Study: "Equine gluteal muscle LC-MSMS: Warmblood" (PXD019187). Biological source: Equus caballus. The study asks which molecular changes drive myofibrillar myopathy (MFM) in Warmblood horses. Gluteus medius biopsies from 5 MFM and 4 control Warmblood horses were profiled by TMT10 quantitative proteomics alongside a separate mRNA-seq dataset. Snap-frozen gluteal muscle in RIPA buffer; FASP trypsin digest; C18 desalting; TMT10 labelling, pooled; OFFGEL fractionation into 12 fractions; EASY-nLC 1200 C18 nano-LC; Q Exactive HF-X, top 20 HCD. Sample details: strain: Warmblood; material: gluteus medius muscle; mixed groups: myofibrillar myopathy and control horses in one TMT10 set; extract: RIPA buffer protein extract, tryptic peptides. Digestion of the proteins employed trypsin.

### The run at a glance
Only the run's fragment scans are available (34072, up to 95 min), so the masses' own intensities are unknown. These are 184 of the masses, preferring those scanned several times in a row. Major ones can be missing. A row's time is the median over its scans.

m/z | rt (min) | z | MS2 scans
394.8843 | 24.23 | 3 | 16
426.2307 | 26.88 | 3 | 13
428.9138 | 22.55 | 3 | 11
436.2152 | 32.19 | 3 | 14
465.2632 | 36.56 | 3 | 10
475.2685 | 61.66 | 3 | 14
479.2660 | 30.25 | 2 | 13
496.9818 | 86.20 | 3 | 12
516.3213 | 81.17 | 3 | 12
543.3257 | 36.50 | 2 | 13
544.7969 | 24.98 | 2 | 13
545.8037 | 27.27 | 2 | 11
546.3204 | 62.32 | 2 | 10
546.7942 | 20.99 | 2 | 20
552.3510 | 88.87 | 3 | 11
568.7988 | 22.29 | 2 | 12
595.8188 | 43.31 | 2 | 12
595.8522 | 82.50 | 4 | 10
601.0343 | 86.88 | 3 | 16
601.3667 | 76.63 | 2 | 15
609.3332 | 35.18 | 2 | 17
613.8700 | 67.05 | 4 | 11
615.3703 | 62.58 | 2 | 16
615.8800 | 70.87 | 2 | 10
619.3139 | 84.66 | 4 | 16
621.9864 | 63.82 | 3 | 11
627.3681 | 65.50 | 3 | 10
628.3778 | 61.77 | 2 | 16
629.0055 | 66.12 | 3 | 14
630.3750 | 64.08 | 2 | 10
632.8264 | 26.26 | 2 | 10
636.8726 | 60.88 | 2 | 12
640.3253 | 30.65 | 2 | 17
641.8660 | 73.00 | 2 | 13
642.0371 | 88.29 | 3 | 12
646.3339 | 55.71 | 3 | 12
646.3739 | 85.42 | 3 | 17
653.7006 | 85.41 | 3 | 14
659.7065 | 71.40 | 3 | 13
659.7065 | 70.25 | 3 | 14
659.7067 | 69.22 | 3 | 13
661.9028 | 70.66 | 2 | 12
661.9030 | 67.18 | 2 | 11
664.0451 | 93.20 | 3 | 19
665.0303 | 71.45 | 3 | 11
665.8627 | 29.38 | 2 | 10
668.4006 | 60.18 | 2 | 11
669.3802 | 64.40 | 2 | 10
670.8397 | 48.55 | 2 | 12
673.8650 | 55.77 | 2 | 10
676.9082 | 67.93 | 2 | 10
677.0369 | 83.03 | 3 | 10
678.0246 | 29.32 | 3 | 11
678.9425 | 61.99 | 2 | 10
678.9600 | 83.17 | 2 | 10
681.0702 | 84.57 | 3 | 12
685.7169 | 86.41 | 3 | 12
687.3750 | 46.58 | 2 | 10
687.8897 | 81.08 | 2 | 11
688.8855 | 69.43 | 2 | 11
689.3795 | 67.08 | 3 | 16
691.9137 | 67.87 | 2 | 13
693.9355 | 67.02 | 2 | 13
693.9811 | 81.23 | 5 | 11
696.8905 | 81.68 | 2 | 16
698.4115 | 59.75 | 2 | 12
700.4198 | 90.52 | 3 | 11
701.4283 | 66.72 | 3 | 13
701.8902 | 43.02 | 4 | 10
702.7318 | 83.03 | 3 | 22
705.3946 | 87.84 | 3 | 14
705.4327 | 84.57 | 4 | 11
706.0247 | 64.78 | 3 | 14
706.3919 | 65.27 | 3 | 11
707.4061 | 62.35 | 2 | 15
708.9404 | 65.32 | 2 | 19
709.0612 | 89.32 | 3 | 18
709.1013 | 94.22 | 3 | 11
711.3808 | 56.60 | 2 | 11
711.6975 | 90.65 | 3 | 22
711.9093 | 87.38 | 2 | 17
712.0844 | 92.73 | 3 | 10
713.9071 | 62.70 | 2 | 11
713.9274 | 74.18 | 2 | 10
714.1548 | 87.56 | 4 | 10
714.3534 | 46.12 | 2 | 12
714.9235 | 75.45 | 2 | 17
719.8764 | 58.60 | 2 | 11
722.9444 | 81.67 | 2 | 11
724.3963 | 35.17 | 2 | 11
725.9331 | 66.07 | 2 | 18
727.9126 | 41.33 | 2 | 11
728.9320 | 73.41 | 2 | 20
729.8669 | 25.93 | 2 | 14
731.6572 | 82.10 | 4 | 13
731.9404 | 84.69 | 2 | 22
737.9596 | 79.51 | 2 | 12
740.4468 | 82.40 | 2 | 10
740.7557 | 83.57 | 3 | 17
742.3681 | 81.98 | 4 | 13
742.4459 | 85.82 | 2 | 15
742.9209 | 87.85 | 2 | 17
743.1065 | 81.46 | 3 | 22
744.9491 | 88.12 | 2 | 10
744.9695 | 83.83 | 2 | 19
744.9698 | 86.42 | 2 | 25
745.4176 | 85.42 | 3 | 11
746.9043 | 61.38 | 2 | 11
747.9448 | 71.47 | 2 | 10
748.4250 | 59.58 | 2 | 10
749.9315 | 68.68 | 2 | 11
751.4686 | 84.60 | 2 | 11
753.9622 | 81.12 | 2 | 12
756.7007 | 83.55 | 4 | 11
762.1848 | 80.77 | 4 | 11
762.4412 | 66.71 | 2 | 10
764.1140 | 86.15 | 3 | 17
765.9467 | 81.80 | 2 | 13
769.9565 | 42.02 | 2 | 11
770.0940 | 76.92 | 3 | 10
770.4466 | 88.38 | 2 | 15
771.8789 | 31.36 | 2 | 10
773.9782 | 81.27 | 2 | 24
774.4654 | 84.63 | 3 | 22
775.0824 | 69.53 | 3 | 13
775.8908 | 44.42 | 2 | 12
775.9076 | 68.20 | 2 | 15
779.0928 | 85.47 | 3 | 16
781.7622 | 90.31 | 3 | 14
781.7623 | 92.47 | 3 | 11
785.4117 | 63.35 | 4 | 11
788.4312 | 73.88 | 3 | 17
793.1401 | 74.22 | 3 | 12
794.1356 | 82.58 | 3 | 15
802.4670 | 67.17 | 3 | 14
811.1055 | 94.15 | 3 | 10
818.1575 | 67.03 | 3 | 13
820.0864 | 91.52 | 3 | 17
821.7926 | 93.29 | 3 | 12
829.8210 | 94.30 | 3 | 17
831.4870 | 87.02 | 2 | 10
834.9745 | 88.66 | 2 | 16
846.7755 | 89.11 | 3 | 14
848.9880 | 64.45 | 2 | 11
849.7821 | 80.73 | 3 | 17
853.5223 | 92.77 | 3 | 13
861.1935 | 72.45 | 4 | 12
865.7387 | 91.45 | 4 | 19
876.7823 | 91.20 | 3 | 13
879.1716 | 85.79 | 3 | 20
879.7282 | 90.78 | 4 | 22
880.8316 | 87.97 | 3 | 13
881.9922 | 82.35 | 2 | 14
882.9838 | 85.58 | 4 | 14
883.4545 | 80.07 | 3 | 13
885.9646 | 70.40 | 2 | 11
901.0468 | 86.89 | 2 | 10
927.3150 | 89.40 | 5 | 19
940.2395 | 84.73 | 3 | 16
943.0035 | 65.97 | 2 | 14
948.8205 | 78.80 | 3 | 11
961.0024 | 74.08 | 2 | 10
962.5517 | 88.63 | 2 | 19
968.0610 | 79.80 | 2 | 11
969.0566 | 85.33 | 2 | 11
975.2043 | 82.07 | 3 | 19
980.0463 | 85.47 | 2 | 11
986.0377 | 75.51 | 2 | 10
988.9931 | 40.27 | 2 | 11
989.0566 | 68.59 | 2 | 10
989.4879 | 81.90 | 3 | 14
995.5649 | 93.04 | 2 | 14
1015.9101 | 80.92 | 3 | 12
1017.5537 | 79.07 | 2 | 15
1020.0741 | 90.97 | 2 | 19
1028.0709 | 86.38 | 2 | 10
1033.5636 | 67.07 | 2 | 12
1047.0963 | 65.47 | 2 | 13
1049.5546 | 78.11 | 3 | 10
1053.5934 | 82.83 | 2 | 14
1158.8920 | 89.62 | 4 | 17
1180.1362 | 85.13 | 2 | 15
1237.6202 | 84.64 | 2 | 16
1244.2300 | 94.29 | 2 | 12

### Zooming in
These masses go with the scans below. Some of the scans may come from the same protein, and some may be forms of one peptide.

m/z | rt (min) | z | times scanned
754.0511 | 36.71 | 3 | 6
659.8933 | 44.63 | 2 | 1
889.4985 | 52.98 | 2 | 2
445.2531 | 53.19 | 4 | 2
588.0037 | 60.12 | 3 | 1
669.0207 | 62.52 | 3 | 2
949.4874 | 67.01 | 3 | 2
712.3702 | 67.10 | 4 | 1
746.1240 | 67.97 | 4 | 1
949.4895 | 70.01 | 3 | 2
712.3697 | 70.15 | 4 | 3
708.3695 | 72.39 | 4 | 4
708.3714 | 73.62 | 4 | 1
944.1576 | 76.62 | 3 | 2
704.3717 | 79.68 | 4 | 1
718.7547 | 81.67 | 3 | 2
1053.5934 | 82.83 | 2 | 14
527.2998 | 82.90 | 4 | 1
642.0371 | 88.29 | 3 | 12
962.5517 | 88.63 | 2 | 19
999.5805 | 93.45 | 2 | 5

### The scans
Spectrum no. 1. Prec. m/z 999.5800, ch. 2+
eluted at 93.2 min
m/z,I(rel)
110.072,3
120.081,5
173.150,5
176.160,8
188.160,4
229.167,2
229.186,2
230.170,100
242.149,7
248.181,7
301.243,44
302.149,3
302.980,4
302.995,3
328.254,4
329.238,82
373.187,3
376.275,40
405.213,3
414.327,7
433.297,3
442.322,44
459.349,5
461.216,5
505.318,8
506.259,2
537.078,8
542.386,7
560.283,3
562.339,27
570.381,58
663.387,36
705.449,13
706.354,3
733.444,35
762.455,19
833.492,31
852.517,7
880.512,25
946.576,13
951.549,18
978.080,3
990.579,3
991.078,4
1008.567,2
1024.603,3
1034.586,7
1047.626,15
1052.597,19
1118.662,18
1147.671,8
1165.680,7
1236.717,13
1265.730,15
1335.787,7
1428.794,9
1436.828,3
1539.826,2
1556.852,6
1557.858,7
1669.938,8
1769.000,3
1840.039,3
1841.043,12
Possible sequences:
1. [TMT6plex]-VIQYFATIAVTGEK[TMT6plex] - 99%
Protein: Myosin-1 (MYH1, Q8MJV0) (or a close relative)
Assigned peaks: [(376.28, "y1"), (505.32, "y2"), (562.34, "y3"), (663.39, "y4"), (762.46, "y5"), (833.49, "y6"), (946.58, "y7"), (1047.63, "y8"), (1118.66, "y9"), (1265.73, "y10"), (1428.79, "y11"), (1556.85, "y12"), (1669.94, "y13"), (329.24, "b1"), (442.32, "b2"), (570.38, "b3"), (733.44, "b4"), (880.51, "b5"), (951.55, "b6"), (1052.60, "b7"), (1165.68, "b8"), (1236.72, "b9"), (1335.79, "b10"), (1436.83, "b11"), (1539.83, "y12-NH3"), (1034.59, "b7-H2O"), (1147.67, "b8-H2O"), (301.24, "a1"), (414.33, "a2"), (542.39, "a3"), (705.45, "a4"), (852.52, "a5"), (1024.60, "a7"), (990.58, "p-H2O(2+)"), (991.08, "p-NH3(2+)"), (242.15, "int(IQ)"), (405.21, "int(IQY)"), (120.08, "imm(F)"), (230.17, "cleaved tag"), (1557.86, "y12 isotope")]

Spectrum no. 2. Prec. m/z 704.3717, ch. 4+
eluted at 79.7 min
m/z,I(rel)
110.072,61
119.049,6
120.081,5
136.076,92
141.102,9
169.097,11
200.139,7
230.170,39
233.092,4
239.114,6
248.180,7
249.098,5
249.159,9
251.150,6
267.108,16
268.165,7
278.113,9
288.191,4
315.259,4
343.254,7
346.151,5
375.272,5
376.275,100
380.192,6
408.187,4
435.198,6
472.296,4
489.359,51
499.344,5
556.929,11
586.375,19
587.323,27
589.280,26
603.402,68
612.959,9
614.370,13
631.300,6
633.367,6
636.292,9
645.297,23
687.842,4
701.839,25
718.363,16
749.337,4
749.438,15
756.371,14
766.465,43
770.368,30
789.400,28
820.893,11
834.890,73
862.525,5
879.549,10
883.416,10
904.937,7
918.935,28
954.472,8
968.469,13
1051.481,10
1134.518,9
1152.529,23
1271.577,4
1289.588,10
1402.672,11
Possible sequences:
1. [TMT6plex]-IEDMAMMTHLHEPAVLYNLK[TMT6plex] - 99%
Protein: Myosin-1 (MYH1, Q8MJV0) (or a close relative)
Assigned peaks: [(376.28, "y1"), (489.36, "y2"), (603.40, "y3"), (766.47, "y4"), (879.55, "y5"), (343.25, "b1"), (472.30, "b2"), (587.32, "b3"), (718.36, "b4"), (789.40, "b5"), (1051.48, "b7"), (1152.53, "b8"), (1289.59, "b9"), (645.30, "b9(2+)"), (1402.67, "b10"), (701.84, "b10(2+)"), (770.37, "b11(2+)"), (834.89, "b12(2+)"), (556.93, "b12(3+)"), (883.42, "b13(2+)"), (589.28, "b13(3+)"), (918.94, "b14(2+)"), (612.96, "b14(3+)"), (968.47, "b15(2+)"), (586.38, "y3-NH3"), (749.44, "y4-NH3"), (862.53, "y5-NH3"), (1134.52, "b8-H2O"), (1271.58, "b9-H2O"), (636.29, "b9-H2O(2+)"), (315.26, "a1"), (141.10, "int(PA-CO)"), (169.10, "int(PA)"), (239.11, "int(TH)"), (249.10, "int(HE-H2O)"), (251.15, "int(HL)"), (267.11, "int(HE)"), (268.17, "int(PAV)"), (278.11, "int(YN)"), (380.19, "int(LHE)"), (435.20, "int(HEPA)"), (110.07, "imm(H)"), (136.08, "imm(Y)"), (230.17, "cleaved tag")]

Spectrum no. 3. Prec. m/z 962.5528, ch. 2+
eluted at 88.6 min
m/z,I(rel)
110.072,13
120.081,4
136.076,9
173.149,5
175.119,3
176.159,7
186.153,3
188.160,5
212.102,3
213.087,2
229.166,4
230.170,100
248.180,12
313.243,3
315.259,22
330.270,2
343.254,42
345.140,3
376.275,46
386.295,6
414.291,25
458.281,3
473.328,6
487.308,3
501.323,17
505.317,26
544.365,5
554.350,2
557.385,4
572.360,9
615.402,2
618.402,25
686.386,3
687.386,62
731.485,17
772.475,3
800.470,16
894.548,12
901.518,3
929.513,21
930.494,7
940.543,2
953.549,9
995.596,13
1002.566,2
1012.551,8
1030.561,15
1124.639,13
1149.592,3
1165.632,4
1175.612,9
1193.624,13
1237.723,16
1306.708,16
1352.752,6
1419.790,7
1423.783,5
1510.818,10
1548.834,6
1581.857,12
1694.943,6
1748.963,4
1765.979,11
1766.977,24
Possible sequences:
1. [TMT6plex]-LASADIETYLLEK[TMT6plex] - 99%
Protein: Myosin-1 (MYH1, Q8MJV0) (or a close relative)
Assigned peaks: [(376.28, "y1"), (505.32, "y2"), (618.40, "y3"), (731.49, "y4"), (894.55, "y5"), (995.60, "y6"), (1124.64, "y7"), (1237.72, "y8"), (1352.75, "y9"), (1423.78, "y10"), (1510.82, "y11"), (1581.86, "y12"), (343.25, "b1"), (414.29, "b2"), (501.32, "b3"), (572.36, "b4"), (687.39, "b5"), (800.47, "b6"), (929.51, "b7"), (1030.56, "b8"), (1193.62, "b9"), (1306.71, "b10"), (1419.79, "b11"), (1548.83, "b12"), (487.31, "y2-H2O"), (554.35, "b4-H2O"), (1012.55, "b8-H2O"), (1175.61, "b9-H2O"), (315.26, "a1"), (386.30, "a2"), (473.33, "a3"), (544.37, "a4"), (772.48, "a6"), (901.52, "a7"), (1002.57, "a8"), (1165.63, "a9"), (953.55, "p-H2O(2+)"), (345.14, "int(ASAD)"), (136.08, "imm(Y)"), (230.17, "cleaved tag")]

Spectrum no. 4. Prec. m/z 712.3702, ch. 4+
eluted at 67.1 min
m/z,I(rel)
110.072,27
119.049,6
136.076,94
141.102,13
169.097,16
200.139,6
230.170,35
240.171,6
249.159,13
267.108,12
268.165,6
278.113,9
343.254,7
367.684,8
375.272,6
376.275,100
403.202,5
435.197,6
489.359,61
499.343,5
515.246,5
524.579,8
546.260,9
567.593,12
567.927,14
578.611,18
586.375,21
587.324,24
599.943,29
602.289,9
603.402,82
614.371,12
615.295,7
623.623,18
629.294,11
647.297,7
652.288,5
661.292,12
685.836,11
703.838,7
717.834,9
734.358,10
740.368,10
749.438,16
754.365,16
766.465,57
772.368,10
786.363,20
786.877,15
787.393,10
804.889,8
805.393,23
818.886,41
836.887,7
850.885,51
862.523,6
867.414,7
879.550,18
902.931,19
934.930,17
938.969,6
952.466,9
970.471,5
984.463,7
Possible sequences:
1. [TMT6plex]-IEDM[Oxidation]AMM[Oxidation]THLHEPAVLYNLK[TMT6plex] - 50%
2. [TMT6plex]-IEDM[Oxidation]AM[Oxidation]MTHLHEPAVLYNLK[TMT6plex] - 50%
The site of the modification is ambiguous.
Protein: Myosin-1 (MYH1, Q8MJV0) (or a close relative)
Assigned peaks (top candidate): [(376.28, "y1"), (489.36, "y2"), (603.40, "y3"), (766.47, "y4"), (879.55, "y5"), (343.25, "b1"), (587.32, "b3"), (734.36, "b4"), (805.39, "b5"), (661.29, "b9(2+)"), (717.83, "b10(2+)"), (786.36, "b11(2+)"), (524.58, "b11(3+)"), (850.89, "b12(2+)"), (567.59, "b12(3+)"), (599.94, "b13(3+)"), (934.93, "b14(2+)"), (623.62, "b14(3+)"), (984.46, "b15(2+)"), (586.38, "y3-NH3"), (749.44, "y4-NH3"), (862.52, "y5-NH3"), (787.39, "b5-H2O"), (652.29, "b9-H2O(2+)"), (141.10, "int(PA-CO)"), (169.10, "int(PA)"), (267.11, "int(HE)"), (268.17, "int(PAV)"), (278.11, "int(YN)"), (435.20, "int(HEPA)"), (110.07, "imm(H)"), (136.08, "imm(Y)"), (230.17, "cleaved tag"), (567.93, "b12(3+) isotope")]

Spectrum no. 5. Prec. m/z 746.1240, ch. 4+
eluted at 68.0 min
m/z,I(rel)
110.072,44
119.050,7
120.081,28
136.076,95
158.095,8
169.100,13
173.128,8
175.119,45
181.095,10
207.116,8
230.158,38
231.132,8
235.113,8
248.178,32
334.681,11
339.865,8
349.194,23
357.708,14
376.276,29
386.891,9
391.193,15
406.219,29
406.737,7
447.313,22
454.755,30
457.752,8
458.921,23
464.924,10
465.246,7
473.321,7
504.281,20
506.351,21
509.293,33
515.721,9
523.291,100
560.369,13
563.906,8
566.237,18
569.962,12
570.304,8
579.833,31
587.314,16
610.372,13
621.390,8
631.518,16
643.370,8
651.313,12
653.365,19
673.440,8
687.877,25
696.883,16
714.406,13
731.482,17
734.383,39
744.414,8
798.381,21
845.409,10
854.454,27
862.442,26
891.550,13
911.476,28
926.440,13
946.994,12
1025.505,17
Possible sequences:
1. [TMT6plex]-RQEAPPHIFSISDNAYQFM[Oxidation]LTDR - 99%
Protein: Myosin-1 (MYH1, Q8MJV0) (or a close relative)
Assigned peaks: [(175.12, "y1"), (391.19, "y3"), (504.28, "y4"), (651.31, "y5"), (798.38, "y6"), (926.44, "y7"), (643.37, "b3"), (714.41, "b4"), (357.71, "b4(2+)"), (523.29, "b7(2+)"), (349.19, "b7(3+)"), (579.83, "b8(2+)"), (386.89, "b8(3+)"), (653.37, "b9(2+)"), (696.88, "b10(2+)"), (464.92, "b10(3+)"), (854.45, "b13(2+)"), (911.48, "b14(2+)"), (946.99, "b15(2+)"), (587.31, "y5-CH4SO"), (734.38, "y6-CH4SO"), (862.44, "y7-CH4SO"), (1025.51, "y8-CH4SO"), (687.88, "b10-H2O(2+)"), (744.41, "b11-H2O(2+)"), (110.07, "imm(H)"), (120.08, "imm(F)"), (136.08, "imm(Y)")]

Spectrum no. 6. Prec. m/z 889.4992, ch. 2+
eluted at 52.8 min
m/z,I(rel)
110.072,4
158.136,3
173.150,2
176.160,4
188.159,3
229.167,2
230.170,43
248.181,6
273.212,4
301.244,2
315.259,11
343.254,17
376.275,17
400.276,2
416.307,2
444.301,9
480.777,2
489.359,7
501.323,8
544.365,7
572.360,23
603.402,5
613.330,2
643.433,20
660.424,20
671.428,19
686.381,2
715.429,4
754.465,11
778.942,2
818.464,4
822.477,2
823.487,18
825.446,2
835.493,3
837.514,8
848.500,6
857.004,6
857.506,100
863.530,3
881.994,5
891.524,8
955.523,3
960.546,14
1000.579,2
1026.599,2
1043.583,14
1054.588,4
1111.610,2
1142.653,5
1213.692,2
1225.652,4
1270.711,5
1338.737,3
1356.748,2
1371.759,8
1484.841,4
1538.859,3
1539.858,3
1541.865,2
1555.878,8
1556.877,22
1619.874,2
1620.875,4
Possible sequences:
1. [TMT6plex]-LTGAVM[Oxidation]HYGNLK[TMT6plex] - 99%
Protein: Myosin-1 (MYH1, Q8MJV0) (or a close relative)
Assigned peaks: [(376.28, "y1"), (489.36, "y2"), (603.40, "y3"), (660.42, "y4"), (823.49, "y5"), (960.55, "y6"), (480.78, "y6(2+)"), (343.25, "b1"), (444.30, "b2"), (501.32, "b3"), (572.36, "b4"), (671.43, "b5"), (818.46, "b6"), (955.52, "b7"), (1043.58, "y7-CH4SO"), (1142.65, "y8-CH4SO"), (1213.69, "y9-CH4SO"), (1270.71, "y10-CH4SO"), (1371.76, "y11-CH4SO"), (754.47, "b6-CH4SO"), (891.52, "b7-CH4SO"), (1054.59, "b8-CH4SO"), (1111.61, "b9-CH4SO"), (1225.65, "b10-CH4SO"), (1338.74, "b11-CH4SO"), (315.26, "a1"), (416.31, "a2"), (544.37, "a4"), (643.43, "a5"), (857.51, "p-CH4SO(2+)"), (110.07, "imm(H)"), (230.17, "cleaved tag")]

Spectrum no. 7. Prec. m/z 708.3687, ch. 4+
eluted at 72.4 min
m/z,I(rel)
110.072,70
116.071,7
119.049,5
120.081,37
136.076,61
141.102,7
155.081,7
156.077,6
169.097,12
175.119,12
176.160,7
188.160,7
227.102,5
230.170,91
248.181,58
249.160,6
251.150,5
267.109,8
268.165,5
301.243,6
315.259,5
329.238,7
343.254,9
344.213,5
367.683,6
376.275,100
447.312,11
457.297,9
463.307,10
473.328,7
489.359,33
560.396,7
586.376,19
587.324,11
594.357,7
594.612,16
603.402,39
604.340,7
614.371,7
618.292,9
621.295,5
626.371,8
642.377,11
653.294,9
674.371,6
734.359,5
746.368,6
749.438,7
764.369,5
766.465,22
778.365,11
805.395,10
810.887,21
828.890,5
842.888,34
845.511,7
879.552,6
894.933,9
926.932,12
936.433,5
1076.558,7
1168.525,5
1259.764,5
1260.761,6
Relative to scan 2, this peptide measures about 15.99 Da heavier. The peaks in common include scan 2's b1, b3, y1, y2, y3, y4 and y5. Shifted by that mass, divided by the ion's charge: scan 2's b4 to 734.36, b5 to 805.40, b8 to 1168.53, b9(2+) to 653.29, b11(2+) to 778.37.
Possible sequences:
1. [TMT6plex]-IEDM[Oxidation]AMMTHLHEPAVLYNLK[TMT6plex] - 99%
Protein: Myosin-1 (MYH1, Q8MJV0) (or a close relative)
Assigned peaks: [(376.28, "y1"), (489.36, "y2"), (603.40, "y3"), (766.47, "y4"), (879.55, "y5"), (343.25, "b1"), (587.32, "b3"), (734.36, "b4"), (805.40, "b5"), (936.43, "b6"), (1168.53, "b8"), (653.29, "b9(2+)"), (778.37, "b11(2+)"), (842.89, "b12(2+)"), (594.61, "b13(3+)"), (926.93, "b14(2+)"), (618.29, "b14(3+)"), (586.38, "y3-NH3"), (749.44, "y4-NH3"), (315.26, "a1"), (141.10, "int(PA-CO)"), (169.10, "int(PA)"), (227.10, "int(EP)"), (251.15, "int(HL)"), (267.11, "int(HE)"), (268.17, "int(PAV)"), (110.07, "imm(H)"), (136.08, "imm(Y)"), (230.17, "cleaved tag")]

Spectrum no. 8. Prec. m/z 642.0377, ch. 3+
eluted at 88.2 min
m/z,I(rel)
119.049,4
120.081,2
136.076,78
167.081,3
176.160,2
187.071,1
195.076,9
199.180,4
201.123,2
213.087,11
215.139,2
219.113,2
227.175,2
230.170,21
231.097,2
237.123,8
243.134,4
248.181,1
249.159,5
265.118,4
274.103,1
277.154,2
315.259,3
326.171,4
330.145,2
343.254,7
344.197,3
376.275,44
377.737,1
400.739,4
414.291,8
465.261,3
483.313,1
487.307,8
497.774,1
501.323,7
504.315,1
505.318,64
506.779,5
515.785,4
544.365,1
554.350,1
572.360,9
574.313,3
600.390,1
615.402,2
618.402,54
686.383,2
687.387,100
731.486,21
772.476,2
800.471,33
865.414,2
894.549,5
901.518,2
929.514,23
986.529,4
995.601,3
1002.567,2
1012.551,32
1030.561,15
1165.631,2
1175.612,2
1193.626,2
The same neutral mass as scan 3, at another charge and at about the same time. Shared peaks include that scan's b8, b9, y1, y2, y3, y4, y5 and y6.
Possible sequences:
1. [TMT6plex]-LASADIETYLLEK[TMT6plex] - 99%
Protein: Myosin-1 (MYH1, Q8MJV0) (or a close relative)
Assigned peaks: [(376.28, "y1"), (505.32, "y2"), (618.40, "y3"), (731.49, "y4"), (894.55, "y5"), (995.60, "y6"), (343.25, "b1"), (414.29, "b2"), (501.32, "b3"), (572.36, "b4"), (687.39, "b5"), (800.47, "b6"), (929.51, "b7"), (1030.56, "b8"), (1193.63, "b9"), (487.31, "y2-H2O"), (600.39, "y3-H2O"), (483.31, "b3-H2O"), (554.35, "b4-H2O"), (1012.55, "b8-H2O"), (1175.61, "b9-H2O"), (315.26, "a1"), (544.37, "a4"), (772.48, "a6"), (901.52, "a7"), (1002.57, "a8"), (1165.63, "a9"), (187.07, "int(AD)"), (199.18, "int(LL-CO)"), (213.09, "int(ET-H2O)"), (215.14, "int(IE-CO)"), (227.18, "int(LL)"), (231.10, "int(ET)"), (237.12, "int(TY-CO)"), (243.13, "int(IE)"), (249.16, "int(YL-CO)"), (265.12, "int(TY)"), (274.10, "int(SAD)"), (277.15, "int(YL)"), (136.08, "imm(Y)"), (230.17, "cleaved tag")]

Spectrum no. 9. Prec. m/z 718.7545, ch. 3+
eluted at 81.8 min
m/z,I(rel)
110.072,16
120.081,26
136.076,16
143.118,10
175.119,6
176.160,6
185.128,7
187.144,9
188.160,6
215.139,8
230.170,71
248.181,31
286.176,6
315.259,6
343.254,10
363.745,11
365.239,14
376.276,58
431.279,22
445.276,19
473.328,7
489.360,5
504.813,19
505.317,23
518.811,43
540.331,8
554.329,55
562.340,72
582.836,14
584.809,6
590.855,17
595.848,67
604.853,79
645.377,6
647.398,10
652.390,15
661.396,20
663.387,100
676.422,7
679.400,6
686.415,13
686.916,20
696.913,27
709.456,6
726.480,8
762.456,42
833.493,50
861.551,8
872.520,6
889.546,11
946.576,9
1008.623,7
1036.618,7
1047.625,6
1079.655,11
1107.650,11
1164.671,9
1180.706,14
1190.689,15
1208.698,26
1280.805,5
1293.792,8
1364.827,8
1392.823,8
Relative to scan 1, this peptide measures about 156.10 Da heavier. The peaks in common include scan 1's y1, y2, y3, y4, y5, y6, y7 and y8. Shifted by that mass: that scan's b3 to 726.48 (b4 here), b4 to 889.55 (b5 here), b5 to 1036.62 (b6 here), b6 to 1107.65 (b7 here), b7 to 1208.70 (b8 here).
Possible sequences:
1. [TMT6plex]-RVIQYFATIAVTGEK[TMT6plex] - 99%
Protein: Myosin-1 (MYH1, Q8MJV0) (or a close relative)
Assigned peaks: [(376.28, "y1"), (505.32, "y2"), (562.34, "y3"), (663.39, "y4"), (762.46, "y5"), (833.49, "y6"), (946.58, "y7"), (1047.63, "y8"), (726.48, "b4"), (363.75, "b4(2+)"), (889.55, "b5"), (445.28, "b5(2+)"), (1036.62, "b6"), (518.81, "b6(2+)"), (1107.65, "b7"), (554.33, "b7(2+)"), (1208.70, "b8"), (604.85, "b8(2+)"), (661.40, "b9(2+)"), (1392.82, "b10"), (696.91, "b10(2+)"), (645.38, "y4-H2O"), (709.46, "b4-NH3"), (872.52, "b5-NH3"), (1190.69, "b8-H2O"), (595.85, "b8-H2O(2+)"), (652.39, "b9-H2O(2+)"), (861.55, "a5"), (1008.62, "a6"), (1079.66, "a7"), (1180.71, "a8"), (1364.83, "a10"), (185.13, "int(IA)"), (187.14, "int(TI-CO)"), (215.14, "int(TI)"), (286.18, "int(ATI)"), (120.08, "imm(F)"), (136.08, "imm(Y)"), (230.17, "cleaved tag")]

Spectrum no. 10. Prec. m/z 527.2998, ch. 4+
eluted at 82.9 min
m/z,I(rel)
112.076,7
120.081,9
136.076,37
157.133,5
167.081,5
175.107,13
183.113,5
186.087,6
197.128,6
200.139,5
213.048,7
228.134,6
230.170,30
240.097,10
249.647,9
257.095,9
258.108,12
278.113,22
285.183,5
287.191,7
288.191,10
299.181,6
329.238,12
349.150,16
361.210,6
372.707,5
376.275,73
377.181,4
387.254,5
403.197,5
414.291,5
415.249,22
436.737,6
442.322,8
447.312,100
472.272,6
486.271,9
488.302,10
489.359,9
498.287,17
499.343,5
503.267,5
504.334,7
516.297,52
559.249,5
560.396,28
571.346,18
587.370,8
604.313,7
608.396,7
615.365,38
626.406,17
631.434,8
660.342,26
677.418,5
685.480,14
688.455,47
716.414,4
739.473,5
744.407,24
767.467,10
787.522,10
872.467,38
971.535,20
Possible sequences:
1. [TMT6plex]-GQTVEQVYNAVGALAK[TMT6plex] - 99%
Protein: Myosin-1 (MYH1, Q8MJV0)
Assigned peaks: [(376.28, "y1"), (447.31, "y2"), (560.40, "y3"), (631.43, "y4"), (688.46, "y5"), (787.52, "y6"), (287.19, "b1"), (415.25, "b2"), (516.30, "b3"), (615.37, "b4"), (744.41, "b5"), (872.47, "b6"), (971.54, "b7"), (498.29, "b3-H2O"), (387.25, "a2"), (488.30, "a3"), (587.37, "a4"), (716.41, "a5"), (186.09, "int(NA)"), (200.14, "int(QV-CO)"), (228.13, "int(QV)"), (240.10, "int(EQ-H2O)"), (258.11, "int(EQ)"), (278.11, "int(YN)"), (349.15, "int(YNA)"), (377.18, "int(VYN)"), (136.08, "imm(Y)"), (230.17, "cleaved tag")]

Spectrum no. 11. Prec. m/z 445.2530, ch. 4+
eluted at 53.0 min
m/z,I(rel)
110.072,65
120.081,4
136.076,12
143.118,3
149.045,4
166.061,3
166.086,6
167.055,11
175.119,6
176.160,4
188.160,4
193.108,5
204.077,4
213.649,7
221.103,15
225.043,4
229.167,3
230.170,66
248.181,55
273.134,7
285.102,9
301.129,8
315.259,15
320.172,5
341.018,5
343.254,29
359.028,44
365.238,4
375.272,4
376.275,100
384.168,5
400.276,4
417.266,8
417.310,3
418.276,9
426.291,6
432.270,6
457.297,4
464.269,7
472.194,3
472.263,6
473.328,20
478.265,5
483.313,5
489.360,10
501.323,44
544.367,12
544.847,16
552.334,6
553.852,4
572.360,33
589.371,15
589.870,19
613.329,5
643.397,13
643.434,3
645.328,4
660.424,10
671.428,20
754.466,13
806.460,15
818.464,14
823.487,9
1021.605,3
The same neutral mass as scan 6, in a different charge state and at about the same time. Recurring here: that scan's b3, b4, b5, b6, y1, y2, y4 and y5.
Possible sequences:
1. [TMT6plex]-LTGAVM[Oxidation]HYGNLK[TMT6plex] - 99%
Protein: Myosin-1 (MYH1, Q8MJV0) (or a close relative)
Assigned peaks: [(376.28, "y1"), (489.36, "y2"), (660.42, "y4"), (823.49, "y5"), (343.25, "b1"), (501.32, "b3"), (572.36, "b4"), (671.43, "b5"), (818.46, "b6"), (478.27, "b7(2+)"), (645.33, "b10(2+)"), (643.40, "y4-NH3"), (806.46, "y5-NH3"), (472.26, "y6-NH3(2+)"), (426.29, "b2-H2O"), (483.31, "b3-H2O"), (754.47, "b6-CH4SO"), (315.26, "a1"), (473.33, "a3"), (544.37, "a4"), (643.43, "a5"), (273.13, "int(HY-CO)"), (285.10, "int(M[Oxidation]H)"), (301.13, "int(HY)"), (384.17, "int(VM[Oxidation]H)"), (472.19, "int(HYGN)"), (110.07, "imm(H)"), (136.08, "imm(Y)"), (230.17, "cleaved tag")]

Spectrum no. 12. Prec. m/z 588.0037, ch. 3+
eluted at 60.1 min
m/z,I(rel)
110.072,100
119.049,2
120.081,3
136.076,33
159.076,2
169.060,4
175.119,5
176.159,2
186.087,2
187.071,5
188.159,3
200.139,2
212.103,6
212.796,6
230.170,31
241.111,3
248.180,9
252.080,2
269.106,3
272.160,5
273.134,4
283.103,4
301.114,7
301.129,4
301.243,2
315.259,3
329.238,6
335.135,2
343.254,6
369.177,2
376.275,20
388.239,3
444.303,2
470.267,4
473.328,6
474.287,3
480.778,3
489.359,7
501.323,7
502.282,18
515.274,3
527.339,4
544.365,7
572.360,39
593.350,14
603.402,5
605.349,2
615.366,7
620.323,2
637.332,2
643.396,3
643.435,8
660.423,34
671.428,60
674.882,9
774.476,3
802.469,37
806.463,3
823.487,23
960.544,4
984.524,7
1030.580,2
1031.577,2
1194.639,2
Against scan 11, the neutral mass is about 15.99 Da lighter. Shared peaks include scan 11's b1, b3, b4, b5, y1, y2, y4 and y5. Moved by the same mass, divided by the ion's charge: scan 11's b6 to 802.47, b7(2+) to 470.27, b10(2+) to 637.33.
Possible sequences:
1. [TMT6plex]-LTGAVMHYGNLK[TMT6plex] - 99%
Protein: Myosin-1 (MYH1, Q8MJV0) (or a close relative)
Assigned peaks: [(376.28, "y1"), (489.36, "y2"), (603.40, "y3"), (660.42, "y4"), (823.49, "y5"), (960.54, "y6"), (480.78, "y6(2+)"), (343.25, "b1"), (444.30, "b2"), (501.32, "b3"), (572.36, "b4"), (671.43, "b5"), (802.47, "b6"), (470.27, "b7(2+)"), (637.33, "b10(2+)"), (643.40, "y4-NH3"), (806.46, "y5-NH3"), (315.26, "a1"), (473.33, "a3"), (544.37, "a4"), (643.44, "a5"), (774.48, "a6"), (159.08, "int(TG)"), (241.11, "int(MH-CO)"), (269.11, "int(MH)"), (273.13, "int(HY-CO)"), (301.13, "int(HY)"), (335.14, "int(YGN)"), (110.07, "imm(H)"), (136.08, "imm(Y)"), (230.17, "cleaved tag")]

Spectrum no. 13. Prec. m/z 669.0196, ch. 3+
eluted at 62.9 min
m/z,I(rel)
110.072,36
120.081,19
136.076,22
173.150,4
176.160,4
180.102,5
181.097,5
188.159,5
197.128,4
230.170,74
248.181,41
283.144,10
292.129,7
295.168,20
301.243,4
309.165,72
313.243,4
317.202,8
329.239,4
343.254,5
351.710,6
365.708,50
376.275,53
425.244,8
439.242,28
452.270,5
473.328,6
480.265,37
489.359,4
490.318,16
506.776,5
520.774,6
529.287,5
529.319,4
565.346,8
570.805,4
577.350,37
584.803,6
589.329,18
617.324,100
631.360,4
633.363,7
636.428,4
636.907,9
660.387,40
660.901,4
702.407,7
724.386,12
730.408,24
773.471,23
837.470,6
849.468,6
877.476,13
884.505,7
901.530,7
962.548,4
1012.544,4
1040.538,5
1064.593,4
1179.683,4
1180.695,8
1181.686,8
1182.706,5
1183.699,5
Possible sequences:
1. [TMT6plex]-SYHIFYQIM[Oxidation]SNK[TMT6plex] - 99%
Protein: Myosin-1 (MYH1, Q8MJV0)
Assigned peaks: [(376.28, "y1"), (490.32, "y2"), (577.35, "y3"), (724.39, "y4"), (837.47, "y5"), (317.20, "b1"), (480.27, "b2"), (617.32, "b3"), (309.17, "b3(2+)"), (730.41, "b4"), (365.71, "b4(2+)"), (877.48, "b5"), (439.24, "b5(2+)"), (1040.54, "b6"), (520.77, "b6(2+)"), (584.80, "b7(2+)"), (660.39, "y4-CH4SO"), (773.47, "y5-CH4SO"), (901.53, "y6-CH4SO"), (1064.59, "y7-CH4SO"), (452.27, "a2"), (589.33, "a3"), (1012.54, "a6"), (292.13, "int(YQ)"), (110.07, "imm(H)"), (120.08, "imm(F)"), (136.08, "imm(Y)"), (230.17, "cleaved tag")]

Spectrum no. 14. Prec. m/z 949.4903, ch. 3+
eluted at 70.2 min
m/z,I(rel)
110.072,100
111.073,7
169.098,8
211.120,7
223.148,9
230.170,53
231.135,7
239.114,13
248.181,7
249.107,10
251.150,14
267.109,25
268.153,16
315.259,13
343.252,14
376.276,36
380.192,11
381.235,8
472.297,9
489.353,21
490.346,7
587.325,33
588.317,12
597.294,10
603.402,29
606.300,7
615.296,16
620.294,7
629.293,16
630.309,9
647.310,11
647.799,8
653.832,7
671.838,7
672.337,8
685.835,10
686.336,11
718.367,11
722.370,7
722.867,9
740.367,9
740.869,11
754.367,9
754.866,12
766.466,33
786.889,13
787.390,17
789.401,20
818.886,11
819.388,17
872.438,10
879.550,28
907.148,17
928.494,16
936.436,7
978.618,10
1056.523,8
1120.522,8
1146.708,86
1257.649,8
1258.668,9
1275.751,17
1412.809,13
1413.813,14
Relative to scan 7, this peptide measures about 16.00 Da heavier. The peaks in common include that scan's b1, b3, b6, y1, y3, y4 and y5.
Possible sequences:
1. [TMT6plex]-IEDMAM[Oxidation]M[Oxidation]THLHEPAVLYNLK[TMT6plex] - 99%
Protein: Myosin-1 (MYH1, Q8MJV0) (or a close relative)
Assigned peaks: [(376.28, "y1"), (603.40, "y3"), (766.47, "y4"), (879.55, "y5"), (978.62, "y6"), (1146.71, "y8"), (1275.75, "y9"), (1412.81, "y10"), (343.25, "b1"), (472.30, "b2"), (587.33, "b3"), (718.37, "b4"), (789.40, "b5"), (936.44, "b6"), (872.44, "b6-CH4SO"), (1120.52, "b8-CH4SO"), (315.26, "a1"), (169.10, "int(PA)"), (211.12, "int(TH-CO)"), (239.11, "int(TH)"), (251.15, "int(HL)"), (267.11, "int(HE)"), (380.19, "int(LHE)"), (110.07, "imm(H)"), (230.17, "cleaved tag"), (111.07, "imm(H) isotope"), (1413.81, "y10 isotope")]

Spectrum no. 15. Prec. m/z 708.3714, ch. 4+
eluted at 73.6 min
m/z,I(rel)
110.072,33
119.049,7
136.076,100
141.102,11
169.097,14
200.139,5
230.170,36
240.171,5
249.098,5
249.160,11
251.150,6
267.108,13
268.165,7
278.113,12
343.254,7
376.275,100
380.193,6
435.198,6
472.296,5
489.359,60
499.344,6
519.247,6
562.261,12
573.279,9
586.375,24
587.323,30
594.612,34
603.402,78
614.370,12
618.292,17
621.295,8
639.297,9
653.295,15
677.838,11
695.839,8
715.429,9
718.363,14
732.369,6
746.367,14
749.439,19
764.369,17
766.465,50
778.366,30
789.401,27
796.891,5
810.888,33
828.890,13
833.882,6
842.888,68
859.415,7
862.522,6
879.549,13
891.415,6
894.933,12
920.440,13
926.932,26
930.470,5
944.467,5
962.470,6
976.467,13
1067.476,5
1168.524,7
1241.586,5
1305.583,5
Same precursor as scan 7. A modification may sit on another residue here, which would move the fragments between the two sites. Recurring here: that scan's b13(3+), b14(2+), b14(3+), y1, y2, y3, y4 and y5.
Possible sequences:
1. [TMT6plex]-IEDMAMM[Oxidation]THLHEPAVLYNLK[TMT6plex] - 95%
Protein: Myosin-1 (MYH1, Q8MJV0) (or a close relative)
Assigned peaks: [(376.28, "y1"), (489.36, "y2"), (603.40, "y3"), (766.47, "y4"), (879.55, "y5"), (343.25, "b1"), (472.30, "b2"), (587.32, "b3"), (718.36, "b4"), (789.40, "b5"), (920.44, "b6"), (1067.48, "b7"), (1168.52, "b8"), (1305.58, "b9"), (653.30, "b9(2+)"), (778.37, "b11(2+)"), (519.25, "b11(3+)"), (842.89, "b12(2+)"), (562.26, "b12(3+)"), (891.42, "b13(2+)"), (594.61, "b13(3+)"), (926.93, "b14(2+)"), (618.29, "b14(3+)"), (976.47, "b15(2+)"), (586.38, "y3-NH3"), (749.44, "y4-NH3"), (862.52, "y5-NH3"), (1241.59, "b9-CH4SO"), (833.88, "b12-H2O(2+)"), (141.10, "int(PA-CO)"), (169.10, "int(PA)"), (249.10, "int(HE-H2O)"), (251.15, "int(HL)"), (267.11, "int(HE)"), (268.17, "int(PAV)"), (278.11, "int(YN)"), (380.19, "int(LHE)"), (435.20, "int(HEPA)"), (110.07, "imm(H)"), (136.08, "imm(Y)"), (230.17, "cleaved tag")]

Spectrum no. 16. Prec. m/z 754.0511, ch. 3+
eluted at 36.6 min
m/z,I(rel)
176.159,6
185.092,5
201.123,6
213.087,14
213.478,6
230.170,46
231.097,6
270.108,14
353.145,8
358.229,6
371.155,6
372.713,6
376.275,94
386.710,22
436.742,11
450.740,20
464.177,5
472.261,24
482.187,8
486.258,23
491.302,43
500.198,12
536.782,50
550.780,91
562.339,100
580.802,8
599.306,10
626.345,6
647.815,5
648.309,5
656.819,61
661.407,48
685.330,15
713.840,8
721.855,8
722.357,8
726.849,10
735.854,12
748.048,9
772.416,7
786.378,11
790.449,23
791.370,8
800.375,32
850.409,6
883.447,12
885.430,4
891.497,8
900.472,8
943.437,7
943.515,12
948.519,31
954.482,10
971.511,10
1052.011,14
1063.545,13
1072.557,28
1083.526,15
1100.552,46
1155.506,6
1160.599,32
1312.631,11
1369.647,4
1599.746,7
Possible sequences:
1. [TMT6plex]-QREEQAEPDGTEVADK[TMT6plex] - 99%
Protein: Myosin-1 (MYH1, Q8MJV0) (or a close relative)
Assigned peaks: [(376.28, "y1"), (491.30, "y2"), (562.34, "y3"), (661.41, "y4"), (790.45, "y5"), (891.50, "y6"), (948.52, "y7"), (1063.55, "y8"), (1160.60, "y9"), (580.80, "y9(2+)"), (358.23, "b1"), (772.42, "b4"), (386.71, "b4(2+)"), (900.47, "b5"), (450.74, "b5(2+)"), (971.51, "b6"), (486.26, "b6(2+)"), (1100.55, "b7"), (550.78, "b7(2+)"), (599.31, "b8(2+)"), (1312.63, "b9"), (656.82, "b9(2+)"), (1369.65, "b10"), (685.33, "b10(2+)"), (735.85, "b11(2+)"), (1599.75, "b12"), (800.38, "b12(2+)"), (885.43, "b14(2+)"), (626.35, "b3-NH3"), (883.45, "b5-NH3"), (954.48, "b6-NH3"), (1083.53, "b7-NH3"), (647.82, "b9-H2O(2+)"), (648.31, "b9-NH3(2+)"), (726.85, "b11-H2O(2+)"), (791.37, "b12-H2O(2+)"), (943.52, "a6"), (1072.56, "a7"), (748.05, "p-H2O(3+)"), (185.09, "int(PD-CO)"), (213.09, "int(PD)"), (231.10, "int(TE)"), (270.11, "int(PDG)"), (371.16, "int(PDGT)"), (500.20, "int(PDGTE)"), (230.17, "cleaved tag")]

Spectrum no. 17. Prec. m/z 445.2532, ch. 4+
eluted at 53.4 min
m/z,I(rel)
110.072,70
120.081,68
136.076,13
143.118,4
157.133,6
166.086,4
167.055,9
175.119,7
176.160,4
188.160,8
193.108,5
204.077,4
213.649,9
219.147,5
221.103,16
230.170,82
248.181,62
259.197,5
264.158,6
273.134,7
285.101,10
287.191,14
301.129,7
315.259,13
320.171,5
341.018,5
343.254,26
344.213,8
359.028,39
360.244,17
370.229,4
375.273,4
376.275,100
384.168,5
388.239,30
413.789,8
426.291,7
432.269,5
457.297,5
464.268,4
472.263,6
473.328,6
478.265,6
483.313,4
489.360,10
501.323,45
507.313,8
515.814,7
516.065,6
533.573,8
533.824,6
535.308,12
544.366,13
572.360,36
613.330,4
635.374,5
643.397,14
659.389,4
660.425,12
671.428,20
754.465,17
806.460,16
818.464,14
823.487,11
The same neutral mass as scan 6, at another charge. Recurring here: scan 6's b3, b4, b5, b6, y1, y2, y4 and y5.
Possible sequences:
1. [TMT6plex]-LTGAVM[Oxidation]HYGNLK[TMT6plex] - 99%
Protein: Myosin-1 (MYH1, Q8MJV0) (or a close relative)
Assigned peaks: [(376.28, "y1"), (489.36, "y2"), (660.43, "y4"), (823.49, "y5"), (343.25, "b1"), (501.32, "b3"), (572.36, "b4"), (671.43, "b5"), (818.46, "b6"), (478.27, "b7(2+)"), (643.40, "y4-NH3"), (806.46, "y5-NH3"), (472.26, "y6-NH3(2+)"), (426.29, "b2-H2O"), (483.31, "b3-H2O"), (754.47, "b6-CH4SO"), (315.26, "a1"), (473.33, "a3"), (544.37, "a4"), (273.13, "int(HY-CO)"), (285.10, "int(M[Oxidation]H)"), (301.13, "int(HY)"), (384.17, "int(VM[Oxidation]H)"), (110.07, "imm(H)"), (136.08, "imm(Y)"), (230.17, "cleaved tag")]

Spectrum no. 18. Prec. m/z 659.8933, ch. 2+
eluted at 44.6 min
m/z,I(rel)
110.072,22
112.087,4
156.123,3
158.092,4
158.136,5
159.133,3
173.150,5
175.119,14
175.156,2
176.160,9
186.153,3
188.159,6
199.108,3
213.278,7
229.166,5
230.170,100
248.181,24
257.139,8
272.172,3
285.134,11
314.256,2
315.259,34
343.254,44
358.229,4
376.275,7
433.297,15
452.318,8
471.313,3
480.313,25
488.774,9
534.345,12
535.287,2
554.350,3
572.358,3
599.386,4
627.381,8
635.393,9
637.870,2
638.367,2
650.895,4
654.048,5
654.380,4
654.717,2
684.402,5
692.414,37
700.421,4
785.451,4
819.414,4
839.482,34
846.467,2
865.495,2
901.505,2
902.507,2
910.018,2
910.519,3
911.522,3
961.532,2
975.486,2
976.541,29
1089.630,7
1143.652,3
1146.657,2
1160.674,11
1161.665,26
Possible sequences:
1. [TMT6plex]-IHFGTTGK[TMT6plex] - 99%
Protein: Myosin-1 (MYH1, Q8MJV0) (or a close relative)
Assigned peaks: [(376.28, "y1"), (433.30, "y2"), (534.35, "y3"), (635.39, "y4"), (692.41, "y5"), (839.48, "y6"), (976.54, "y7"), (488.77, "y7(2+)"), (343.25, "b1"), (480.31, "b2"), (627.38, "b3"), (684.40, "b4"), (785.45, "b5"), (315.26, "a1"), (452.32, "a2"), (599.39, "a3"), (650.90, "p-H2O(2+)"), (257.14, "int(HF-CO)"), (285.13, "int(HF)"), (110.07, "imm(H)"), (230.17, "cleaved tag")]

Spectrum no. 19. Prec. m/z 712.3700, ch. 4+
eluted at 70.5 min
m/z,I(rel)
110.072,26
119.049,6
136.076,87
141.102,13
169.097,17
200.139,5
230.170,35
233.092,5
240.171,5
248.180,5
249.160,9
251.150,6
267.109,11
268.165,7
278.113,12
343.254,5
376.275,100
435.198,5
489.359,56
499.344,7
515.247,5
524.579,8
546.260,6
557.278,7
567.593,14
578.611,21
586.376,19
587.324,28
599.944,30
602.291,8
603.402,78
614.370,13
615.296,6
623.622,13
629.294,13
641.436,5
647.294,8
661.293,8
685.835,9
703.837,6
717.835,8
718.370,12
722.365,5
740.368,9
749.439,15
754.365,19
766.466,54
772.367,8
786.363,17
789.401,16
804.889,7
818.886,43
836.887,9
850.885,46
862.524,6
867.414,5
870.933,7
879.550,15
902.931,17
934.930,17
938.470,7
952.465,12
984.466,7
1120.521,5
The same neutral mass as scan 14, in a different charge state and at about the same time. Shared peaks include that scan's b1, b3, b4, b5, y1, y3, y4 and y5.
Possible sequences:
1. [TMT6plex]-IEDMAM[Oxidation]M[Oxidation]THLHEPAVLYNLK[TMT6plex] - 99%
Protein: Myosin-1 (MYH1, Q8MJV0) (or a close relative)
Assigned peaks: [(376.28, "y1"), (489.36, "y2"), (603.40, "y3"), (766.47, "y4"), (879.55, "y5"), (343.25, "b1"), (587.32, "b3"), (718.37, "b4"), (789.40, "b5"), (661.29, "b9(2+)"), (717.84, "b10(2+)"), (786.36, "b11(2+)"), (524.58, "b11(3+)"), (850.89, "b12(2+)"), (567.59, "b12(3+)"), (599.94, "b13(3+)"), (934.93, "b14(2+)"), (623.62, "b14(3+)"), (984.47, "b15(2+)"), (586.38, "y3-NH3"), (749.44, "y4-NH3"), (862.52, "y5-NH3"), (1120.52, "b8-CH4SO"), (141.10, "int(PA-CO)"), (169.10, "int(PA)"), (251.15, "int(HL)"), (267.11, "int(HE)"), (268.17, "int(PAV)"), (278.11, "int(YN)"), (435.20, "int(HEPA)"), (110.07, "imm(H)"), (136.08, "imm(Y)"), (230.17, "cleaved tag")]

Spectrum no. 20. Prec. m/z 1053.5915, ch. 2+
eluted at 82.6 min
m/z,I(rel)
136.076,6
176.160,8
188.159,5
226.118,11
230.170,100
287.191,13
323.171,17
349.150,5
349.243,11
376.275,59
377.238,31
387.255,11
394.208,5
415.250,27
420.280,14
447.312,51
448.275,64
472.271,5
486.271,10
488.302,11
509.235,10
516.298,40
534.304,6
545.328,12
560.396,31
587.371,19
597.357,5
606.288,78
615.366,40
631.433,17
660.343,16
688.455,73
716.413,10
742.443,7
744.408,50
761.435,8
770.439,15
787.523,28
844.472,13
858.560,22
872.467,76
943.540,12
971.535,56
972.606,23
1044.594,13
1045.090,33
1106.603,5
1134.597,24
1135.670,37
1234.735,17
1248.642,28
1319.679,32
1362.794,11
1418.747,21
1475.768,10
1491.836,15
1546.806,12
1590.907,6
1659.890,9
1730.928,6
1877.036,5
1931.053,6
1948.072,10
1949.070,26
The same neutral mass as scan 10, in a different charge state and at about the same time. Shared peaks include scan 10's b6, b7, y1, y2, y3, y4, y5 and y6.
Possible sequences:
1. [TMT6plex]-GQTVEQVYNAVGALAK[TMT6plex] - 99%
Protein: Myosin-1 (MYH1, Q8MJV0)
Assigned peaks: [(376.28, "y1"), (447.31, "y2"), (560.40, "y3"), (631.43, "y4"), (688.46, "y5"), (787.52, "y6"), (858.56, "y7"), (972.61, "y8"), (1135.67, "y9"), (1234.74, "y10"), (1362.79, "y11"), (1491.84, "y12"), (1590.91, "y13"), (287.19, "b1"), (415.25, "b2"), (516.30, "b3"), (615.37, "b4"), (744.41, "b5"), (872.47, "b6"), (971.54, "b7"), (1134.60, "b8"), (1248.64, "b9"), (1319.68, "b10"), (1418.75, "b11"), (1475.77, "b12"), (1546.81, "b13"), (1659.89, "b14"), (1730.93, "b15"), (597.36, "b4-H2O"), (387.26, "a2"), (488.30, "a3"), (587.37, "a4"), (716.41, "a5"), (844.47, "a6"), (943.54, "a7"), (1106.60, "a8"), (1044.59, "p-H2O(2+)"), (1045.09, "p-NH3(2+)"), (349.15, "int(YNA)"), (136.08, "imm(Y)"), (230.17, "cleaved tag")]

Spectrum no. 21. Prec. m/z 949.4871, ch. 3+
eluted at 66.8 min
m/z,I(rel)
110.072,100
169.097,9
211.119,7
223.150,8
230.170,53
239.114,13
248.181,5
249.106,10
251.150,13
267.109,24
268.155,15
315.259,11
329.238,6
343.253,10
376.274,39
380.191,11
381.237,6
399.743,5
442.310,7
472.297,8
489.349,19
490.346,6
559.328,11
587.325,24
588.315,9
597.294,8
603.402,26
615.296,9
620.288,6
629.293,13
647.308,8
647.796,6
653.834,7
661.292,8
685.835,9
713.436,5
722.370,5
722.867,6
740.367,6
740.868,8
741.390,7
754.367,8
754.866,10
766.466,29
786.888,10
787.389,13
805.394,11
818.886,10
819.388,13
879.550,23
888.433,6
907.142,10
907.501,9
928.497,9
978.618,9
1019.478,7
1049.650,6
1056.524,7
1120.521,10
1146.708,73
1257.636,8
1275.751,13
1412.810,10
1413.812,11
Same precursor as scan 14, but 3 min earlier. A modification may sit on another residue here, which would move the fragments between the two sites. The peaks in common include that scan's y1, y3, y4, y5, y6, y8, y9 and y10.
Possible sequences:
1. [TMT6plex]-IEDM[Oxidation]AMM[Oxidation]THLHEPAVLYNLK[TMT6plex] - 55%
2. [TMT6plex]-IEDM[Oxidation]AM[Oxidation]MTHLHEPAVLYNLK[TMT6plex] - 40%
The site of the modification is ambiguous.
Protein: Myosin-1 (MYH1, Q8MJV0) (or a close relative)
Assigned peaks (top candidate): [(376.27, "y1"), (603.40, "y3"), (766.47, "y4"), (879.55, "y5"), (978.62, "y6"), (1049.65, "y7"), (1146.71, "y8"), (1275.75, "y9"), (1412.81, "y10"), (343.25, "b1"), (472.30, "b2"), (587.33, "b3"), (805.39, "b5"), (661.29, "b9(2+)"), (787.39, "b5-H2O"), (1019.48, "b7-CH4SO"), (1120.52, "b8-CH4SO"), (315.26, "a1"), (559.33, "a3"), (169.10, "int(PA)"), (211.12, "int(TH-CO)"), (239.11, "int(TH)"), (251.15, "int(HL)"), (267.11, "int(HE)"), (380.19, "int(LHE)"), (110.07, "imm(H)"), (230.17, "cleaved tag"), (1413.81, "y10 isotope")]

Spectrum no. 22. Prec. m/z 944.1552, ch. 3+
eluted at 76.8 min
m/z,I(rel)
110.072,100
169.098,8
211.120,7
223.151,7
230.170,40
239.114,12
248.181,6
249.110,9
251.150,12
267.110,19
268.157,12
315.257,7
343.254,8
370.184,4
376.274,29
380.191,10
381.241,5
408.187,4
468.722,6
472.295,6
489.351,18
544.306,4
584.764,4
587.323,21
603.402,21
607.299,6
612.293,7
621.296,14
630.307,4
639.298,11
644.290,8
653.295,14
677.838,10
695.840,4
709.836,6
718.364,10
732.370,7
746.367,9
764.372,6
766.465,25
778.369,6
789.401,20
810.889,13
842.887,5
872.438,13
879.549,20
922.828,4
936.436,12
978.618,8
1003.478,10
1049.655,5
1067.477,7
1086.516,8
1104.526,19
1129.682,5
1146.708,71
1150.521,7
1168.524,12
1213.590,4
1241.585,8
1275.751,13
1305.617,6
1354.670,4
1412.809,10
The same neutral mass as scan 7, in a different charge state, but 4 min later. A modification may sit on another residue here, which would move the fragments between the two sites. Shared peaks include that scan's b8, b9(2+), b11(2+), b12(2+), y1, y3, y4 and y5.
Possible sequences:
1. [TMT6plex]-IEDMAM[Oxidation]MTHLHEPAVLYNLK[TMT6plex] - 99%
Protein: Myosin-1 (MYH1, Q8MJV0) (or a close relative)
Assigned peaks: [(376.27, "y1"), (603.40, "y3"), (766.47, "y4"), (879.55, "y5"), (978.62, "y6"), (1049.66, "y7"), (1146.71, "y8"), (1275.75, "y9"), (1412.81, "y10"), (343.25, "b1"), (472.30, "b2"), (587.32, "b3"), (718.36, "b4"), (789.40, "b5"), (936.44, "b6"), (1067.48, "b7"), (1168.52, "b8"), (653.30, "b9(2+)"), (709.84, "b10(2+)"), (778.37, "b11(2+)"), (842.89, "b12(2+)"), (1129.68, "y8-NH3"), (872.44, "b6-CH4SO"), (1003.48, "b7-CH4SO"), (1104.53, "b8-CH4SO"), (1150.52, "b8-H2O"), (1241.59, "b9-CH4SO"), (644.29, "b9-H2O(2+)"), (1354.67, "b10-CH4SO"), (315.26, "a1"), (922.83, "p-CH4SO(3+)"), (169.10, "int(PA)"), (211.12, "int(TH-CO)"), (239.11, "int(TH)"), (251.15, "int(HL)"), (267.11, "int(HE)"), (380.19, "int(LHE)"), (110.07, "imm(H)"), (230.17, "cleaved tag")]

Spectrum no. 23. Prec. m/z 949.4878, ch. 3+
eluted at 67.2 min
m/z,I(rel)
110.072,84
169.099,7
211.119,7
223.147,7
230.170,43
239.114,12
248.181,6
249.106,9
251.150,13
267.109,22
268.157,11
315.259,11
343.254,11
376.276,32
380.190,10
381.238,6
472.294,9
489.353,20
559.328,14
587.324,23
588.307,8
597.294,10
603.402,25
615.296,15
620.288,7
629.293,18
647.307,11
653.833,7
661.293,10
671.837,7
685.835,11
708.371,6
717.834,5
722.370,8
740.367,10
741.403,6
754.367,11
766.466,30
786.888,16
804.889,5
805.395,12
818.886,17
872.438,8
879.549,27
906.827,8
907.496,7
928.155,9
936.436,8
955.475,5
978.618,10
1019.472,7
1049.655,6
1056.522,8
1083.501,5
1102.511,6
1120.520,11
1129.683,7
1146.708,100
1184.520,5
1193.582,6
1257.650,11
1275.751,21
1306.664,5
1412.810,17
The same precursor as scan 14, but 3 min earlier. A modification may sit on another residue here, which would move the fragments between the two sites. Shared peaks include that scan's y1, y3, y4, y5, y6, y8, y9 and y10.
Possible sequences:
1. [TMT6plex]-IEDM[Oxidation]AMM[Oxidation]THLHEPAVLYNLK[TMT6plex] - 90%
Protein: Myosin-1 (MYH1, Q8MJV0) (or a close relative)
Assigned peaks: [(376.28, "y1"), (603.40, "y3"), (766.47, "y4"), (879.55, "y5"), (978.62, "y6"), (1049.66, "y7"), (1146.71, "y8"), (1275.75, "y9"), (1412.81, "y10"), (343.25, "b1"), (472.29, "b2"), (587.32, "b3"), (805.40, "b5"), (936.44, "b6"), (1184.52, "b8"), (661.29, "b9(2+)"), (717.83, "b10(2+)"), (1129.68, "y8-NH3"), (872.44, "b6-CH4SO"), (1019.47, "b7-CH4SO"), (1120.52, "b8-CH4SO"), (315.26, "a1"), (559.33, "a3"), (928.16, "p-CH4SO(3+)"), (169.10, "int(PA)"), (211.12, "int(TH-CO)"), (239.11, "int(TH)"), (251.15, "int(HL)"), (267.11, "int(HE)"), (380.19, "int(LHE)"), (110.07, "imm(H)"), (230.17, "cleaved tag")]

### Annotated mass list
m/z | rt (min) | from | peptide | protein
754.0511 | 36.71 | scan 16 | [TMT6plex]-QREEQAEPDGTEVADK[TMT6plex] | MYH1 (or a close relative)
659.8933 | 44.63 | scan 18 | [TMT6plex]-IHFGTTGK[TMT6plex] | MYH1 (or a close relative)
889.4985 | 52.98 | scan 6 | [TMT6plex]-LTGAVM[Oxidation]HYGNLK[TMT6plex] | MYH1 (or a close relative)
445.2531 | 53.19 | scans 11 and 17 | [TMT6plex]-LTGAVM[Oxidation]HYGNLK[TMT6plex] | MYH1 (or a close relative)
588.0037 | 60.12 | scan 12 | [TMT6plex]-LTGAVMHYGNLK[TMT6plex] | MYH1 (or a close relative)
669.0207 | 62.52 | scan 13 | [TMT6plex]-SYHIFYQIM[Oxidation]SNK[TMT6plex] | MYH1
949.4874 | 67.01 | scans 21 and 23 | [TMT6plex]-IEDM[Oxidation]AMM[Oxidation]THLHEPAVLYNLK[TMT6plex] | MYH1 (or a close relative)
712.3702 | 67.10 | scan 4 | [TMT6plex]-IEDM[Oxidation]AMM[Oxidation]THLHEPAVLYNLK[TMT6plex] (site uncertain) | MYH1 (or a close relative)
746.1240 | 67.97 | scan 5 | [TMT6plex]-RQEAPPHIFSISDNAYQFM[Oxidation]LTDR | MYH1 (or a close relative)
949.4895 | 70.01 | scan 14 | [TMT6plex]-IEDMAM[Oxidation]M[Oxidation]THLHEPAVLYNLK[TMT6plex] | MYH1 (or a close relative)
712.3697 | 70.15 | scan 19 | [TMT6plex]-IEDMAM[Oxidation]M[Oxidation]THLHEPAVLYNLK[TMT6plex] | MYH1 (or a close relative)
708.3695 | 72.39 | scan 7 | [TMT6plex]-IEDM[Oxidation]AMMTHLHEPAVLYNLK[TMT6plex] | MYH1 (or a close relative)
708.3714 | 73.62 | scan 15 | [TMT6plex]-IEDMAMM[Oxidation]THLHEPAVLYNLK[TMT6plex] | MYH1 (or a close relative)
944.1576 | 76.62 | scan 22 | [TMT6plex]-IEDMAM[Oxidation]MTHLHEPAVLYNLK[TMT6plex] | MYH1 (or a close relative)
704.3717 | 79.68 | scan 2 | [TMT6plex]-IEDMAMMTHLHEPAVLYNLK[TMT6plex] | MYH1 (or a close relative)
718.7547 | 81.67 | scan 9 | [TMT6plex]-RVIQYFATIAVTGEK[TMT6plex] | MYH1 (or a close relative)
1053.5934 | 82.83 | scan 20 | [TMT6plex]-GQTVEQVYNAVGALAK[TMT6plex] | MYH1
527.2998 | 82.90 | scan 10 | [TMT6plex]-GQTVEQVYNAVGALAK[TMT6plex] | MYH1
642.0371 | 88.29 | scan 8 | [TMT6plex]-LASADIETYLLEK[TMT6plex] | MYH1 (or a close relative)
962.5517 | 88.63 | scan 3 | [TMT6plex]-LASADIETYLLEK[TMT6plex] | MYH1 (or a close relative)
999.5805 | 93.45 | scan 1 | [TMT6plex]-VIQYFATIAVTGEK[TMT6plex] | MYH1 (or a close relative)

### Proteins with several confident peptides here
- Scans 1, 2, 3, 4, 5, 6, 7, 8, 9, 10, 11, 12, 13, 14, 15, 16, 17, 18, 19, 20, 21, 22 and 23: 10 peptides of Myosin-1 (MYH1, Q8MJV0). These scans cover residues 88-107, 148-170, 191-205, 253-273, 285-296, 355-366, 371-386 and 417-432 of its 1938 residues. 8 of the peptides could also come from a close relative.